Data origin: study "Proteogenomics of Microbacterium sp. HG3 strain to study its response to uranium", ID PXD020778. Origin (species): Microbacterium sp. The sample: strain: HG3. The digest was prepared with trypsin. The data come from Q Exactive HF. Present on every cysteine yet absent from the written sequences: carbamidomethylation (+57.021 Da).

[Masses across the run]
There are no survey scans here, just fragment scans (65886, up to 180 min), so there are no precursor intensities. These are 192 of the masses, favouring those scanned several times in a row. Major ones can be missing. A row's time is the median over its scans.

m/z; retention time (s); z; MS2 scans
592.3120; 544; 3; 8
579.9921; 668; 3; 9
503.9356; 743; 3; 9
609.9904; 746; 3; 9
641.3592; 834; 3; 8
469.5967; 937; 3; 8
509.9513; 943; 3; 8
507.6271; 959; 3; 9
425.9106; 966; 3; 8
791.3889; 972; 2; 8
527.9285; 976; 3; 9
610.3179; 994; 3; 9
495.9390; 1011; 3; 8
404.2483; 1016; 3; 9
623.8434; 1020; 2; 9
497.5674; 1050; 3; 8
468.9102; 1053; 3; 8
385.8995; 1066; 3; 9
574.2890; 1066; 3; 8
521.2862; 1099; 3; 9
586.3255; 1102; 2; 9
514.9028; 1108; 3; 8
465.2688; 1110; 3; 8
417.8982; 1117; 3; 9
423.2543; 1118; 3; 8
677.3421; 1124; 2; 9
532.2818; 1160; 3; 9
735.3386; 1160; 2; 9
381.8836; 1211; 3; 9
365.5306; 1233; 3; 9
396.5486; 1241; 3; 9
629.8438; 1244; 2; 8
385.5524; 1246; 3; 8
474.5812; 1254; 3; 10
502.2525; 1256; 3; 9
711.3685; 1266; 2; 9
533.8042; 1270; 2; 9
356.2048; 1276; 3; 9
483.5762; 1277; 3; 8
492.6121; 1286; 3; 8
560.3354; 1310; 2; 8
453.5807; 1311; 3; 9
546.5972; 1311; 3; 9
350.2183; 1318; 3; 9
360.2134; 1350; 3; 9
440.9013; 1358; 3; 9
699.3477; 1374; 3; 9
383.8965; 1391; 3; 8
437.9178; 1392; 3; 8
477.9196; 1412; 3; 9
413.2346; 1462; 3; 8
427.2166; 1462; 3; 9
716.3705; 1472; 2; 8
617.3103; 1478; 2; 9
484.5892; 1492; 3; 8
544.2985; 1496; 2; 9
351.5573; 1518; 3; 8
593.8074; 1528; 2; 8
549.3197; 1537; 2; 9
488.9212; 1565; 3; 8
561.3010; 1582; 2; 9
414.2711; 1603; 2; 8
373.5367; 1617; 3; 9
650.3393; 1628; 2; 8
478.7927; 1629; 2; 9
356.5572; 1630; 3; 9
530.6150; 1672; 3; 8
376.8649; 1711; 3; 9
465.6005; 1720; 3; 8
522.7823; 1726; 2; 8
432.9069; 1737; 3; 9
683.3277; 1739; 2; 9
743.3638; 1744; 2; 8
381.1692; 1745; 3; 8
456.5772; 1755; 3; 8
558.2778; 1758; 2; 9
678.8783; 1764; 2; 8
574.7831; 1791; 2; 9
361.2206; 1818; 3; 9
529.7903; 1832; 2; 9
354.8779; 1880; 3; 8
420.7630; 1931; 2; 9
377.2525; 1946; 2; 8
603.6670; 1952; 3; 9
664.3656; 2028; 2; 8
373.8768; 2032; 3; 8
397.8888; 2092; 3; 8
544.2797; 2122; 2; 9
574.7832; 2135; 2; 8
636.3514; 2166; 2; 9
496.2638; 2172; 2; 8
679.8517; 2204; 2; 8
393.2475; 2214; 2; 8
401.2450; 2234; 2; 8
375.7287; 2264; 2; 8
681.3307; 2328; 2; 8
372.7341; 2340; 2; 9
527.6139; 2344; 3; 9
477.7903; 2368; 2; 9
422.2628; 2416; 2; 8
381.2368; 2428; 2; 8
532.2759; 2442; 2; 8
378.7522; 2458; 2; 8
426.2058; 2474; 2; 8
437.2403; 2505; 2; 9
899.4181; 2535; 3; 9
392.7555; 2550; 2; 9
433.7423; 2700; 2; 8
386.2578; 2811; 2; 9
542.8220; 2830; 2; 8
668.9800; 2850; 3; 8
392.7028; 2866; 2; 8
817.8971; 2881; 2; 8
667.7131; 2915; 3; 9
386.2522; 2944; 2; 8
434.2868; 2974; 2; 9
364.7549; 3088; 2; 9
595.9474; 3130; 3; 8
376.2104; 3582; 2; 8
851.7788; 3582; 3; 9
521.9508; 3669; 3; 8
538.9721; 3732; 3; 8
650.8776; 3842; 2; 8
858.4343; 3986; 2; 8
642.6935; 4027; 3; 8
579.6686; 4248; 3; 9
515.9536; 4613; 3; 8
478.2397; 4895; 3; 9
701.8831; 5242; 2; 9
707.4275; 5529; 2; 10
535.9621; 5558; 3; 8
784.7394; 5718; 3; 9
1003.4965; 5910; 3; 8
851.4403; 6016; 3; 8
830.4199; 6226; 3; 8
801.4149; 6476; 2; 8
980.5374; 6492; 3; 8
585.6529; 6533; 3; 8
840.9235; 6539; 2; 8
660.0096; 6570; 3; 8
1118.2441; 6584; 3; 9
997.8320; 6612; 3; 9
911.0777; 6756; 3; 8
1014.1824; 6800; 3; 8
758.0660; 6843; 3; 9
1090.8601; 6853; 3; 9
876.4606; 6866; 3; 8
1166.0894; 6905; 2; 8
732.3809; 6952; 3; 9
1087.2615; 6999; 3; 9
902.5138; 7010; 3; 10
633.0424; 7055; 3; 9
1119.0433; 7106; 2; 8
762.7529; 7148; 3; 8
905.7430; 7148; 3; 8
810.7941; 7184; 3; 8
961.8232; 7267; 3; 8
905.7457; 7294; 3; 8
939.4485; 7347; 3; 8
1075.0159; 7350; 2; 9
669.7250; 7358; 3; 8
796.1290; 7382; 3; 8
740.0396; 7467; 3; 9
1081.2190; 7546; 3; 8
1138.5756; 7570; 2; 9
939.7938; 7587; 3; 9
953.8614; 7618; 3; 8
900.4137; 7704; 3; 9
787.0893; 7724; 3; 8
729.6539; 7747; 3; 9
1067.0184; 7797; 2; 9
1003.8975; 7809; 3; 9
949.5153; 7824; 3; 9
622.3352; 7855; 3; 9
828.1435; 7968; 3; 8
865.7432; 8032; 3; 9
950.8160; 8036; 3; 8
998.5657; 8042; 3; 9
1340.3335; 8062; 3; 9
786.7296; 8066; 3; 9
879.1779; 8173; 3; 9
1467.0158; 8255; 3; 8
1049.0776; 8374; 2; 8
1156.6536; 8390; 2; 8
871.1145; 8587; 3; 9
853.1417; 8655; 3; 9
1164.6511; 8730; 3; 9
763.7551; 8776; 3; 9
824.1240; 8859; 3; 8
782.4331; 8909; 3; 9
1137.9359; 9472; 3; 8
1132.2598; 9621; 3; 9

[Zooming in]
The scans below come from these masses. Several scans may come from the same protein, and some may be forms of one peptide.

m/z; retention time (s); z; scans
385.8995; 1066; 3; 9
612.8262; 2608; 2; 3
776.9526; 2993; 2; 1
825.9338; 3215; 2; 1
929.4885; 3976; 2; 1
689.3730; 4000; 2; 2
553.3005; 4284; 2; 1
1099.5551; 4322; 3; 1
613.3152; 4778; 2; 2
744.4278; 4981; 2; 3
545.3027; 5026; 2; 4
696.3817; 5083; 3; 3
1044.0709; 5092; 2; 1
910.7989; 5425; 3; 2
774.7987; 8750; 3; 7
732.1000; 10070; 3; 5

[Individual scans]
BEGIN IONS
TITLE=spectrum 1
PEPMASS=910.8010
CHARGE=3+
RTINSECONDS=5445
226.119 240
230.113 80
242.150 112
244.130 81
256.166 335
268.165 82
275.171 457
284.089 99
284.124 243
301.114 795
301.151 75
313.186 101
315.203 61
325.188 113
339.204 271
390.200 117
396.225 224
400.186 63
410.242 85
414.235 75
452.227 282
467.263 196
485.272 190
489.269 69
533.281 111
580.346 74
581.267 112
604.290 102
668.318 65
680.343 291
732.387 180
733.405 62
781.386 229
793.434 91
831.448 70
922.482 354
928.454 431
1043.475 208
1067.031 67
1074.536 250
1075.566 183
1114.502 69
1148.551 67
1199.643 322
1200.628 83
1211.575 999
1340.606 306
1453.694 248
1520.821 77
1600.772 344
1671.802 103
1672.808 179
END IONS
Match: ALATAGIPLNHAFLEPADFTVEGGYR
Confidence: firm, 98%
Fragment ions:
| m/z | ion |
|---|---|
| 452.227 | y4 |
| 581.267 | y5 +E |
| 680.343 | y6 +V |
| 781.386 | y7 +T |
| 928.454 | y8 +F |
| 1043.475 | y9 +D |
| 1114.502 | y10 +A |
| 1211.575 | y11 +P |
| 1340.606 | y12 +E |
| 1453.694 | y13 +L |
| 1600.772 | y14 +F |
| 1671.802 | y15 +A |
| 1067.031 | y19^2+ |
| 256.166 | b3 +ALA |
| 485.272 | b6 +TAG |
| 1075.566 | b21^2+ |
| 339.204 | b4-H2O |
| 410.242 | b5-H2O |
| 467.263 | b6-H2O |
| 580.346 | b7-H2O |
| 226.119 | int. ATA-H2O |
| 230.113 | int. TAG |
| 242.150 | int. AGI |
| 244.130 | int. ATA |
| 268.165 | int. GIP |
| 284.124 | int. PAD |
| 301.151 | int. ATAG |
| 325.188 | int. PLN |
| 390.200 | int. FLE |
| 533.281 | int. PLNHA |
| 1672.808 | y15 M+1 |

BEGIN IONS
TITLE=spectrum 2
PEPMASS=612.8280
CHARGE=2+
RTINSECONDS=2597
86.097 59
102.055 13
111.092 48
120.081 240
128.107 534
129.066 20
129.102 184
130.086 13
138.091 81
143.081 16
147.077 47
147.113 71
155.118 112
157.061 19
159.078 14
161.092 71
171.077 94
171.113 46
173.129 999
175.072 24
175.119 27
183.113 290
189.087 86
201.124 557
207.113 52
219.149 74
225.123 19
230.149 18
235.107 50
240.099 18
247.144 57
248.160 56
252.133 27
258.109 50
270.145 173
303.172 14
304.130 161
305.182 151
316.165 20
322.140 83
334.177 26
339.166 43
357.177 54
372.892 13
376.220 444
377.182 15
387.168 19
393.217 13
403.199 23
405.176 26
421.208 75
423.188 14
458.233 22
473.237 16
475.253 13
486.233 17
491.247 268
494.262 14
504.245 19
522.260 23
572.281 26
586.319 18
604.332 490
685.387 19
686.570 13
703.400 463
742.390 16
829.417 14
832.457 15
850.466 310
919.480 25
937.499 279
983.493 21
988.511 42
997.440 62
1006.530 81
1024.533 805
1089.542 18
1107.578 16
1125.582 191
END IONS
Match: VTSSFVLDAGTK
Confidence: firm, 99%
Fragment ions:
| m/z | ion |
|---|---|
| 147.113 | y1 +K |
| 248.160 | y2 +T |
| 305.182 | y3 +G |
| 376.220 | y4 +A |
| 491.247 | y5 +D |
| 604.332 | y6 +L |
| 703.400 | y7 +V |
| 850.466 | y8 +F |
| 937.499 | y9 +S |
| 1024.533 | y10 +S |
| 1125.582 | y11 +T |
| 201.124 | b2 +VT |
| 522.260 | b5 +SSF |
| 129.102 | y1-H2O |
| 130.086 | y1-NH3 |
| 230.149 | y2-H2O |
| 473.237 | y5-H2O |
| 586.319 | y6-H2O |
| 685.387 | y7-H2O |
| 832.457 | y8-H2O |
| 1006.530 | y10-H2O |
| 1107.578 | y11-H2O |
| 183.113 | b2-H2O |
| 270.145 | b3-H2O |
| 357.177 | b4-H2O |
| 504.245 | b5-H2O |
| 173.129 | a2 |
| 494.262 | a5 |
| 129.066 | int. AG |
| 147.077 | int. SS-CO |
| 157.061 | int. SS-H2O |
| 159.078 | int. GT |
| 161.092 | int. TS-CO |
| 171.077 | int. TS-H2O |
| 175.072 | int. SS |
| 189.087 | int. TS |
| 207.113 | int. SF-CO |
| 219.149 | int. FV-CO |
| 235.107 | int. SF |
| 247.144 | int. FV |
| 304.130 | int. SSF-H2O |
| 316.165 | int. SFV-H2O |
| 322.140 | int. SSF |
| 334.177 | int. SFV |
| 421.208 | int. SSFV |
| 423.188 | int. TSSF |
| 475.253 | int. FVLD |
| 86.097 | L/I immonium |
| 120.081 | F immonium |
Probably mixed in: LGAGPSGLAYYR (2+), giving b2 171.113, y1 175.119, y4 572.281, y6 742.390, y7 829.417, y9 983.493

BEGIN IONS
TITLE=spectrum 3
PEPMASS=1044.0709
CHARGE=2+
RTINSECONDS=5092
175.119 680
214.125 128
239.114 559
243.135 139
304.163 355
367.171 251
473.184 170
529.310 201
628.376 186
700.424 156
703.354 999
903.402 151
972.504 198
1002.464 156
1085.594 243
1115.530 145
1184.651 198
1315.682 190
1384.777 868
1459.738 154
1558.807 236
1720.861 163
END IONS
Match: RGFNIDSLAVGVTEVPGISR
Confidence: good, 90%
Fragment ions:
| m/z | ion |
|---|---|
| 175.119 | y1 +R |
| 529.310 | y5 |
| 628.376 | y6 +V |
| 1184.651 | y12 |
| 1384.777 | y14 +SL |
| 703.354 | b6 |
| 1459.738 | b14 |
| 1558.807 | b15 +V |

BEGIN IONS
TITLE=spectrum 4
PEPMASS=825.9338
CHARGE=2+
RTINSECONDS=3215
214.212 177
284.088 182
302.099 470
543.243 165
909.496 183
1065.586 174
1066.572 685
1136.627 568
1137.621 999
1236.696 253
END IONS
Match: EGDIVAGVIQQGPNPR with an M+1 precursor
Confidence: good, 90%
Fragment ions:
| m/z | ion |
|---|---|
| 909.496 | y8 |
| 1065.586 | y10 +GV |
| 1136.627 | y11 +A |
| 302.099 | b3 +EGD |
| 284.088 | b3-H2O |
| 1137.621 | y11 M+1 |

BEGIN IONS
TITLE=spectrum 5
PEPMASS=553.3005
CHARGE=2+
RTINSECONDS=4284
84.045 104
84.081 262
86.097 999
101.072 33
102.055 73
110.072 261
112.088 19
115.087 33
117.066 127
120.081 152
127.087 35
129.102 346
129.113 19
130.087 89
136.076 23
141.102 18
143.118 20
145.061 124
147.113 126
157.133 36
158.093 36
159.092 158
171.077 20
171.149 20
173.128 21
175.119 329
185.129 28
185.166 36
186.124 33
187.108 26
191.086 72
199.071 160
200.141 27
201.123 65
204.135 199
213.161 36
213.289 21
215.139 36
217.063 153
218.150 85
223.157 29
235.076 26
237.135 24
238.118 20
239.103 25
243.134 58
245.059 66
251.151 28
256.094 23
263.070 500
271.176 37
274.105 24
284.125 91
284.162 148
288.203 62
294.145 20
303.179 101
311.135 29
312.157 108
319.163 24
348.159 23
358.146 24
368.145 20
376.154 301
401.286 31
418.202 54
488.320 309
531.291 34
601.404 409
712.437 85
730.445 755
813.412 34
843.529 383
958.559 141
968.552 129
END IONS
Match: M[+15.9949]DIELSLLR
Confidence: firm, 99%
Fragment ions:
| m/z | ion |
|---|---|
| 175.119 | y1 +R |
| 288.203 | y2 +L |
| 401.286 | y3 +L |
| 488.320 | y4 +S |
| 601.404 | y5 +L |
| 730.445 | y6 +E |
| 843.529 | y7 +I |
| 958.559 | y8 +D |
| 263.070 | b2 +M[+15.9949]D |
| 376.154 | b3 +I |
| 158.093 | y1-NH3 |
| 271.176 | y2-NH3 |
| 712.437 | y6-H2O |
| 199.071 | b2-CH4SO |
| 245.059 | b2-H2O |
| 312.157 | b3-CH4SO |
| 358.146 | b3-H2O |
| 235.076 | a2 |
| 348.159 | a3 |
| 173.128 | int. LS-CO |
| 201.123 | int. LS |
| 215.139 | int. IE-CO |
| 243.134 | int. IE |
| 84.045 | E-H2O immonium |
| 86.097 | L/I immonium |
| 102.055 | E immonium |
| 112.088 | R-NH3 immonium |
| 129.113 | R immonium |

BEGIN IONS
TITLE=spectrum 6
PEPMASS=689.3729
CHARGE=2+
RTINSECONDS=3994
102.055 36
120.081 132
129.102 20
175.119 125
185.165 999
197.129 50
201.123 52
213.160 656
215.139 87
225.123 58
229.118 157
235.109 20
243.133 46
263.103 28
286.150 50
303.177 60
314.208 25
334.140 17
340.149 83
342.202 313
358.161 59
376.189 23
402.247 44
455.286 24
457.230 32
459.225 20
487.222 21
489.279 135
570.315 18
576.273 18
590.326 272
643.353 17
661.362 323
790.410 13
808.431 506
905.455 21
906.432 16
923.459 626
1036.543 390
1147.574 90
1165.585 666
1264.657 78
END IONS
Match: IVELDFATSVQR
Confidence: firm, 99%
Fragment ions:
| m/z | ion |
|---|---|
| 175.119 | y1 +R |
| 303.177 | y2 +Q |
| 402.247 | y3 +V |
| 489.279 | y4 +S |
| 590.326 | y5 +T |
| 661.362 | y6 +A |
| 808.431 | y7 +F |
| 923.459 | y8 +D |
| 1036.543 | y9 +L |
| 1165.585 | y10 +E |
| 1264.657 | y11 +V |
| 213.160 | b2 +IV |
| 342.202 | b3 +E |
| 455.286 | b4 +L |
| 570.315 | b5 +D |
| 286.150 | y2-NH3 |
| 643.353 | y6-H2O |
| 905.455 | y8-H2O |
| 906.432 | y8-NH3 |
| 1147.574 | y10-H2O |
| 185.165 | a2 |
| 314.208 | a3 |
| 201.123 | int. VE-CO |
| 215.139 | int. EL-CO |
| 225.123 | int. EL-H2O |
| 229.118 | int. VE |
| 235.109 | int. DF-CO |
| 243.133 | int. EL |
| 263.103 | int. DF |
| 334.140 | int. DFA |
| 340.149 | int. ELD-H2O |
| 358.161 | int. ELD |
| 376.189 | int. LDF |
| 457.230 | int. VELD |
| 102.055 | E immonium |
| 120.081 | F immonium |

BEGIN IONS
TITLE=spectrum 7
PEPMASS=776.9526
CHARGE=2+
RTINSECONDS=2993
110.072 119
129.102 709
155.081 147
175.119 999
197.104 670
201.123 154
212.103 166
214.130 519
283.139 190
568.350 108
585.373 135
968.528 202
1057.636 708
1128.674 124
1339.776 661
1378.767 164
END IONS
Match: GRPNAPYLVPITVR
Confidence: fair, 80%
Runners-up: GRPNAPYLVPLTVR, speculative, 10%
These differ only by I and L, which have the same mass.
Fragment ions, assuming the first:
| m/z | ion |
|---|---|
| 175.119 | y1 +R |
| 585.373 | y5 |
| 1057.636 | y9 |
| 1128.674 | y10 +A |
| 1339.776 | y12 +PN |
| 214.130 | b2 +GR |
| 968.528 | b9 |
| 1378.767 | b13 |
| 568.350 | y5-NH3 |
| 197.104 | b2-NH3 |
| 201.123 | int. TV |
| 212.103 | int. PN |
| 283.139 | int. PNA |

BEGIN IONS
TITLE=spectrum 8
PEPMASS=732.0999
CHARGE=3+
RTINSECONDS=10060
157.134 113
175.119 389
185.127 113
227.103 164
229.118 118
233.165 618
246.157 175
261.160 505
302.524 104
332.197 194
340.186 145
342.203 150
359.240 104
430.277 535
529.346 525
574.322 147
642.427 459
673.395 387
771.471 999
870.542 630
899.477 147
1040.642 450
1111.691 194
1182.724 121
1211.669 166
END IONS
Match: LFALEVPEIAAGLVEIVALAR
Confidence: firm, 99%
Fragment ions:
| m/z | ion |
|---|---|
| 175.119 | y1 +R |
| 246.157 | y2 +A |
| 359.240 | y3 +L |
| 430.277 | y4 +A |
| 529.346 | y5 +V |
| 642.427 | y6 +I |
| 771.471 | y7 +E |
| 870.542 | y8 +V |
| 1040.642 | y10 +GL |
| 1111.691 | y11 +A |
| 1182.724 | y12 +A |
| 261.160 | b2 +LF |
| 332.197 | b3 +A |
| 574.322 | b5 +LE |
| 673.395 | b6 +V |
| 899.477 | b8 +PE |
| 1211.669 | b12 |
| 233.165 | a2 |
| 157.134 | int. AL-CO |
| 185.127 | int. AL |
| 227.103 | int. PE |
| 229.118 | int. EV |
| 340.186 | int. PEI |
| 342.203 | int. LEV |

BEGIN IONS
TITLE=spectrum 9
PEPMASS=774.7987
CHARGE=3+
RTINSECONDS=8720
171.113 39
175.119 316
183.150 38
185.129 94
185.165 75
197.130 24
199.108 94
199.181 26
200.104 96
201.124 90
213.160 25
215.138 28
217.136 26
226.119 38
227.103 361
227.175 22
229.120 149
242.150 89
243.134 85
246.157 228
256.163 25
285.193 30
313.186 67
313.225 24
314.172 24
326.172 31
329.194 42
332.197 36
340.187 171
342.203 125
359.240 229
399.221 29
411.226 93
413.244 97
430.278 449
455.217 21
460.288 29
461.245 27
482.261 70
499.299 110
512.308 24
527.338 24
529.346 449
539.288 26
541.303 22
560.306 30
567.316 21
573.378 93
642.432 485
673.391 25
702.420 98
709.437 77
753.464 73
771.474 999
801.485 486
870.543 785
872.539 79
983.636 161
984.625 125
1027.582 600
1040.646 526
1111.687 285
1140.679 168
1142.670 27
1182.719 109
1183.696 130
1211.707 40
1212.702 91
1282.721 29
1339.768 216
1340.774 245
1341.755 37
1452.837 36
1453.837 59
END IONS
Compared with scan 8, this peptide measures about 128.10 Da heavier. Shared peaks include scan 8's y4, y5, y6, y7, y8, y10, y11 and y12. Moved by the same mass: that scan's b3 to 460.288 (b4 here), b5 to 702.420 (b6 here), b6 to 801.485 (b7 here), b8 to 1027.582 (b9 here), b12 to 1339.768 (b13 here).
Match: KLFALEVPEIAAGLVEIVALAR
Confidence: firm, 99%
Fragment ions:
| m/z | ion |
|---|---|
| 175.119 | y1 +R |
| 246.157 | y2 +A |
| 359.240 | y3 +L |
| 430.278 | y4 +A |
| 529.346 | y5 +V |
| 642.432 | y6 +I |
| 771.474 | y7 +E |
| 870.543 | y8 +V |
| 983.636 | y9 +L |
| 1040.646 | y10 +G |
| 1111.687 | y11 +A |
| 1182.719 | y12 +A |
| 460.288 | b4 |
| 573.378 | b5 +L |
| 702.420 | b6 +E |
| 801.485 | b7 +V |
| 1027.582 | b9 +PE |
| 1140.679 | b10 +I |
| 1211.707 | b11 +A |
| 1339.768 | b13 +AG |
| 1452.837 | b14 +L |
| 753.464 | y7-H2O |
| 512.308 | y10-NH3^2+ |
| 171.113 | int. GL |
| 185.129 | int. AL |
| 185.165 | int. LV-CO |
| 197.130 | int. VP |
| 199.108 | int. PE-CO |
| 200.104 | int. AAG |
| 201.124 | int. EV-CO |
| 213.160 | int. LV |
| 215.138 | int. LE-CO |
| 227.103 | int. PE |
| 229.120 | int. EV |
| 242.150 | int. AGL |
| 243.134 | int. LE |
| 256.163 | int. IAA |
| 313.186 | int. IAAG |
| 314.172 | int. ALE |
| 326.172 | int. EVP |
| 332.197 | int. LFA |
| 340.187 | int. PEI |
| 342.203 | int. LEV |
| 411.226 | int. PEIA |
| 455.217 | int. EVPE |
| 482.261 | int. PEIAA |
| 1340.774 | b13 M+1 |
| 1453.837 | b14 M+1 |

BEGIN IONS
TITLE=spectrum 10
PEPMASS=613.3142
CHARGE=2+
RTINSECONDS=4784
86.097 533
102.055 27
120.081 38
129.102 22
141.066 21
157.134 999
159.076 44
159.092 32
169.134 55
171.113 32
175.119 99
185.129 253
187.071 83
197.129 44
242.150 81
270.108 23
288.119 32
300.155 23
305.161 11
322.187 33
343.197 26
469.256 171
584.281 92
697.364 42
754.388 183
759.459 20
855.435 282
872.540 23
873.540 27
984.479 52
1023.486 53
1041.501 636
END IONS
Match: AIGETGLDFFR
Confidence: firm, 99%
Fragment ions:
| m/z | ion |
|---|---|
| 175.119 | y1 +R |
| 322.187 | y2 +F |
| 469.256 | y3 +F |
| 584.281 | y4 +D |
| 697.364 | y5 +L |
| 754.388 | y6 +G |
| 855.435 | y7 +T |
| 984.479 | y8 +E |
| 1041.501 | y9 +G |
| 185.129 | b2 +AI |
| 242.150 | b3 +G |
| 305.161 | y2-NH3 |
| 1023.486 | y9-H2O |
| 157.134 | a2 |
| 141.066 | int. TG-H2O |
| 159.076 | int. TG |
| 171.113 | int. IG |
| 187.071 | int. GE |
| 270.108 | int. GET-H2O |
| 288.119 | int. GET |
| 300.155 | int. IGE |
| 86.097 | L/I immonium |
| 102.055 | E immonium |
| 120.081 | F immonium |

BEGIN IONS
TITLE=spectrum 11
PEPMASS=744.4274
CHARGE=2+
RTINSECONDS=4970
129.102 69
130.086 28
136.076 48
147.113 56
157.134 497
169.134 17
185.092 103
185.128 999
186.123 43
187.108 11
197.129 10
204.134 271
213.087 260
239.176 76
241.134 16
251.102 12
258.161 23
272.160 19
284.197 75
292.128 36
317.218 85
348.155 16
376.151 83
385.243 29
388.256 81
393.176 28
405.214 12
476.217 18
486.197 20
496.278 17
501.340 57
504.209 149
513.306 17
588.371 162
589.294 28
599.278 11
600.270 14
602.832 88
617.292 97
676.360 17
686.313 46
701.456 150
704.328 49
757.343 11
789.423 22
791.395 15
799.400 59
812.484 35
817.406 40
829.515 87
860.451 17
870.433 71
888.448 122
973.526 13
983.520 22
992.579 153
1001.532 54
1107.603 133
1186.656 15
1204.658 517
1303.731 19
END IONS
Match: ALVPDYQLSLAIGK
Confidence: firm, 99%
Fragment ions:
| m/z | ion |
|---|---|
| 147.113 | y1 +K |
| 204.134 | y2 +G |
| 317.218 | y3 +I |
| 388.256 | y4 +A |
| 501.340 | y5 +L |
| 588.371 | y6 +S |
| 701.456 | y7 +L |
| 829.515 | y8 +Q |
| 992.579 | y9 +Y |
| 1107.603 | y10 +D |
| 1204.658 | y11 +P |
| 602.832 | y11^2+ |
| 1303.731 | y12 +V |
| 185.128 | b2 +AL |
| 284.197 | b3 +V |
| 496.278 | b5 +PD |
| 129.102 | y1-H2O |
| 130.086 | y1-NH3 |
| 186.123 | y2-H2O |
| 187.108 | y2-NH3 |
| 812.484 | y8-NH3 |
| 1186.656 | y11-H2O |
| 157.134 | a2 |
| 169.134 | int. VP-CO |
| 185.092 | int. PD-CO |
| 197.129 | int. VP |
| 213.087 | int. PD |
| 272.160 | int. SLA |
| 292.128 | int. YQ |
| 376.151 | int. PDY |
| 385.243 | int. LSLA |
| 405.214 | int. YQL |
| 504.209 | int. PDYQ |
| 617.292 | int. PDYQL |
| 704.328 | int. PDYQLS |
| 136.076 | Y immonium |

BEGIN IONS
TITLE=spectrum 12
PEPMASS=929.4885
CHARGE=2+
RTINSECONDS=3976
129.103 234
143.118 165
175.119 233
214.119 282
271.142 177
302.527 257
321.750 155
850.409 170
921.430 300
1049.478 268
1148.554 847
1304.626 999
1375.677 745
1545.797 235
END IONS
Match: AAAVGIAGVVQASGDIESSR
Confidence: good, 90%
Fragment ions:
| m/z | ion |
|---|---|
| 175.119 | y1 +R |
| 921.430 | y9 |
| 1049.478 | y10 +Q |
| 1148.554 | y11 +V |
| 1304.626 | y13 +GV |
| 1375.677 | y14 +A |
| 1545.797 | y16 +GI |
| 214.119 | b3 +AAA |

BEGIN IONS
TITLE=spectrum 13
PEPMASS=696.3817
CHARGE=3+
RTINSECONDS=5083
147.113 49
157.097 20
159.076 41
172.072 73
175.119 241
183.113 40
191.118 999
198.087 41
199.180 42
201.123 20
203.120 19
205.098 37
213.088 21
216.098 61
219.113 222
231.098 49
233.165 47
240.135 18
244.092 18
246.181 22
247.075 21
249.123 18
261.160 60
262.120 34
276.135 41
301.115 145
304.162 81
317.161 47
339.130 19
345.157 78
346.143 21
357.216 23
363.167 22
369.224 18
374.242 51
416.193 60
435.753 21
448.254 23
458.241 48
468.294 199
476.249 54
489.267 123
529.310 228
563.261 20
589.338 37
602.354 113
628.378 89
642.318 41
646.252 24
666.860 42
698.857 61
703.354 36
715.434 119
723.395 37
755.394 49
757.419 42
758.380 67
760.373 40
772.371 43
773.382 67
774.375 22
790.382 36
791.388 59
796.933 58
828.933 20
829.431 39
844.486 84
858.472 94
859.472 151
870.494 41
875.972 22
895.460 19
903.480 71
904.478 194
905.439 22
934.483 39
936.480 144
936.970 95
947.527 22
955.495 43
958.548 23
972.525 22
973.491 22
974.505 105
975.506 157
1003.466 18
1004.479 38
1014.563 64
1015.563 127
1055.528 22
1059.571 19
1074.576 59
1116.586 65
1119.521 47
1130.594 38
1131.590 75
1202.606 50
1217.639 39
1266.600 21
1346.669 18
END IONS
The same neutral mass as scan 3, at another charge and at about the same time. Recurring here: scan 3's b6, y1, y5 and y6.
Match: RGFNIDSLAVGVTEVPGISR
Confidence: firm, 99%
Fragment ions:
| m/z | ion |
|---|---|
| 175.119 | y1 +R |
| 529.310 | y5 |
| 628.378 | y6 +V |
| 757.419 | y7 +E |
| 858.472 | y8 +T |
| 1014.563 | y10 +GV |
| 703.354 | b6 |
| 790.382 | b7 +S |
| 903.480 | b8 +L |
| 974.505 | b9 +A |
| 1130.594 | b11 +VG |
| 772.371 | b7-H2O |
| 904.478 | b18-H2O^2+ |

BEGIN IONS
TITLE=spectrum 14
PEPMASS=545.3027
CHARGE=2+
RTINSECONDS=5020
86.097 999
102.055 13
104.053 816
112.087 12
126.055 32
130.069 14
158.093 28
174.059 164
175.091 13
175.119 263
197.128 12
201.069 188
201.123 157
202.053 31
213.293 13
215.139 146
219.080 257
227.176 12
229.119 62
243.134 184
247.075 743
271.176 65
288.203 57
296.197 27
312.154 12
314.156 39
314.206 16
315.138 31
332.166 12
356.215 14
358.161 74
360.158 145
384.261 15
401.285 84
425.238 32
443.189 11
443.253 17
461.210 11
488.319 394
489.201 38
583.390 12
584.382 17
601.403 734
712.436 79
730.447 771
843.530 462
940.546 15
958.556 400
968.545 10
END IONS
Against scan 5, the neutral mass is about 16.00 Da lighter. Recurring here: scan 5's y1, y2, y3, y4, y5, y6, y7 and y8. Moved by the same mass: that scan's b2 to 247.075, b3 to 360.158.
Match: MDIELSLLR
Confidence: firm, 99%
Fragment ions:
| m/z | ion |
|---|---|
| 175.119 | y1 +R |
| 288.203 | y2 +L |
| 401.285 | y3 +L |
| 488.319 | y4 +S |
| 601.403 | y5 +L |
| 730.447 | y6 +E |
| 843.530 | y7 +I |
| 958.556 | y8 +D |
| 247.075 | b2 +MD |
| 360.158 | b3 +I |
| 489.201 | b4 +E |
| 158.093 | y1-NH3 |
| 271.176 | y2-NH3 |
| 384.261 | y3-NH3 |
| 583.390 | y5-H2O |
| 584.382 | y5-NH3 |
| 712.436 | y6-H2O |
| 940.546 | y8-H2O |
| 219.080 | a2 |
| 332.166 | a3 |
| 461.210 | a4 |
| 201.123 | int. LS |
| 215.139 | int. IE-CO |
| 227.176 | int. LL |
| 229.119 | int. DI |
| 243.134 | int. IE |
| 296.197 | int. LSL-H2O |
| 314.206 | int. LSL |
| 356.215 | int. IEL |
| 358.161 | int. DIE |
| 443.253 | int. IELS |
| 86.097 | L/I immonium |
| 102.055 | E immonium |
| 104.053 | M immonium |
| 112.087 | R-NH3 immonium |

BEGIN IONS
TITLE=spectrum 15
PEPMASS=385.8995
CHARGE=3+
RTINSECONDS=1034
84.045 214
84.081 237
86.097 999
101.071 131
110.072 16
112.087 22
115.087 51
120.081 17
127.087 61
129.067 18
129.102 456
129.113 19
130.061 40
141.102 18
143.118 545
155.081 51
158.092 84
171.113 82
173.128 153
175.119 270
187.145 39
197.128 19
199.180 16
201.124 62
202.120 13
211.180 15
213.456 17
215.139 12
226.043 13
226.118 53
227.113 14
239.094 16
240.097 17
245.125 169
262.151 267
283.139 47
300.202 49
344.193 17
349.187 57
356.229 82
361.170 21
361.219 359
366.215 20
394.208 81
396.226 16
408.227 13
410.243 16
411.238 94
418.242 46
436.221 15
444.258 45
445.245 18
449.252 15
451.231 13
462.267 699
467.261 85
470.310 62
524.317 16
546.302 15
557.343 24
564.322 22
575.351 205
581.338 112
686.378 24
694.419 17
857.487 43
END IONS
Match: GLKGPQITVSR
Confidence: firm, 99%
Fragment ions:
| m/z | ion |
|---|---|
| 175.119 | y1 +R |
| 262.151 | y2 +S |
| 361.219 | y3 +V |
| 462.267 | y4 +T |
| 575.351 | y5 +I |
| 857.487 | y8 +GPQ |
| 171.113 | b2 +GL |
| 356.229 | b4 +KG |
| 581.338 | b6 +PQ |
| 694.419 | b7 +I |
| 158.092 | y1-NH3 |
| 245.125 | y2-NH3 |
| 344.193 | y3-NH3 |
| 444.258 | y4-H2O |
| 445.245 | y4-NH3 |
| 557.343 | y5-H2O |
| 686.378 | y6-NH3 |
| 141.102 | b3-H2O^2+ |
| 143.118 | a2 |
| 127.087 | int. GP-CO |
| 155.081 | int. GP |
| 173.128 | int. TV-CO |
| 187.145 | int. IT-CO |
| 197.128 | int. IT-H2O |
| 201.124 | int. TV |
| 215.139 | int. IT |
| 226.118 | int. PQ |
| 283.139 | int. GPQ |
| 396.226 | int. GPQI |
| 411.238 | int. KGPQ |
| 84.045 | Q-NH3 immonium |
| 84.081 | K-NH3 immonium |
| 86.097 | L/I immonium |
| 101.071 | Q immonium |
| 112.087 | R-NH3 immonium |
| 129.113 | R immonium |

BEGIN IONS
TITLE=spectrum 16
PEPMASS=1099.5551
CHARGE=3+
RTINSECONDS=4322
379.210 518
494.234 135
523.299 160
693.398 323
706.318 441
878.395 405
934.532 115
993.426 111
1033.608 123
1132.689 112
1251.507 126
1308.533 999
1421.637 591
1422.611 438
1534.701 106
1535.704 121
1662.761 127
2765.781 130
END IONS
Match: KTGHVAVLQVVKDEEGAIIGEEDATPDDFGR with an M+1 precursor
Confidence: firm, 99%
Fragment ions:
| m/z | ion |
|---|---|
| 379.210 | y3 +FGR |
| 494.234 | y4 +D |
| 706.318 | y6 +PD |
| 878.395 | y8 +AT |
| 993.426 | y9 +D |
| 1251.507 | y11 +EE |
| 1308.533 | y12 +G |
| 1421.637 | y13 +I |
| 1534.701 | y14 +I |
| 1662.761 | y16 +GA |
| 523.299 | b5 |
| 693.398 | b7 +AV |
| 934.532 | b9 +LQ |
| 1033.608 | b10 +V |
| 1132.689 | b11 +V |
| 1535.704 | y14 M+1 |

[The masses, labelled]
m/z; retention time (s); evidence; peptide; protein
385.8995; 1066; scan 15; GLKGPQITVSR; nusA
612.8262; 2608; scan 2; VTSSFVLDAGTK; nusA
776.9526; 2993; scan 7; GRPNAPYLVPITVR (I or L uncertain); TatD family hydrolase (A0AAJ5SHN1)
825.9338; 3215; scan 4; EGDIVAGVIQQGPNPR with an M+1 precursor; nusA
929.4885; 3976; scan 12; AAAVGIAGVVQASGDIESSR; TatD family hydrolase (A0AAJ5SHN1)
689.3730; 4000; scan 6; IVELDFATSVQR; ilvN
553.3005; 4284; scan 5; M[+15.9949]DIELSLLR; nusA
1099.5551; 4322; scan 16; KTGHVAVLQVVKDEEGAIIGEEDATPDDFGR with an M+1 precursor; nusA
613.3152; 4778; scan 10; AIGETGLDFFR; TatD family hydrolase (A0AAJ5SHN1)
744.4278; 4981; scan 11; ALVPDYQLSLAIGK; nusA
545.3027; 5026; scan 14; MDIELSLLR; nusA
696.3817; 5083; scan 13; RGFNIDSLAVGVTEVPGISR; ilvN
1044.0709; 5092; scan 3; RGFNIDSLAVGVTEVPGISR; ilvN
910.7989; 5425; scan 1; ALATAGIPLNHAFLEPADFTVEGGYR; -
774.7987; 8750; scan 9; KLFALEVPEIAAGLVEIVALAR; nusA
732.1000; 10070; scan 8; LFALEVPEIAAGLVEIVALAR; nusA

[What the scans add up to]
- Scans 2, 4, 5, 8, 9, 11, 14, 15 and 16: 8 peptides of Transcription termination/antitermination protein NusA (nusA, A0A4Y4B6R1, Microbacterium maritypicum). These scans cover residues 1-9, 55-85, 115-130, 170-180, 188-209, 274-285 and 289-302 of its 327 residues.
- Scans 3, 6 and 13: 2 peptides of Acetolactate synthase small subunit (ilvN, A0ACD4B1K7, Microbacterium maritypicum). These scans cover residues 27-46 and 74-85 of its 169 residues.
- Scans 7, 10 and 12: 3 peptides of TatD family hydrolase (PWF71_11905, A0AAJ5SHN1, Microbacterium maritypicum). These scans cover residues 55-74, 124-134 and 249-262 of its 292 residues.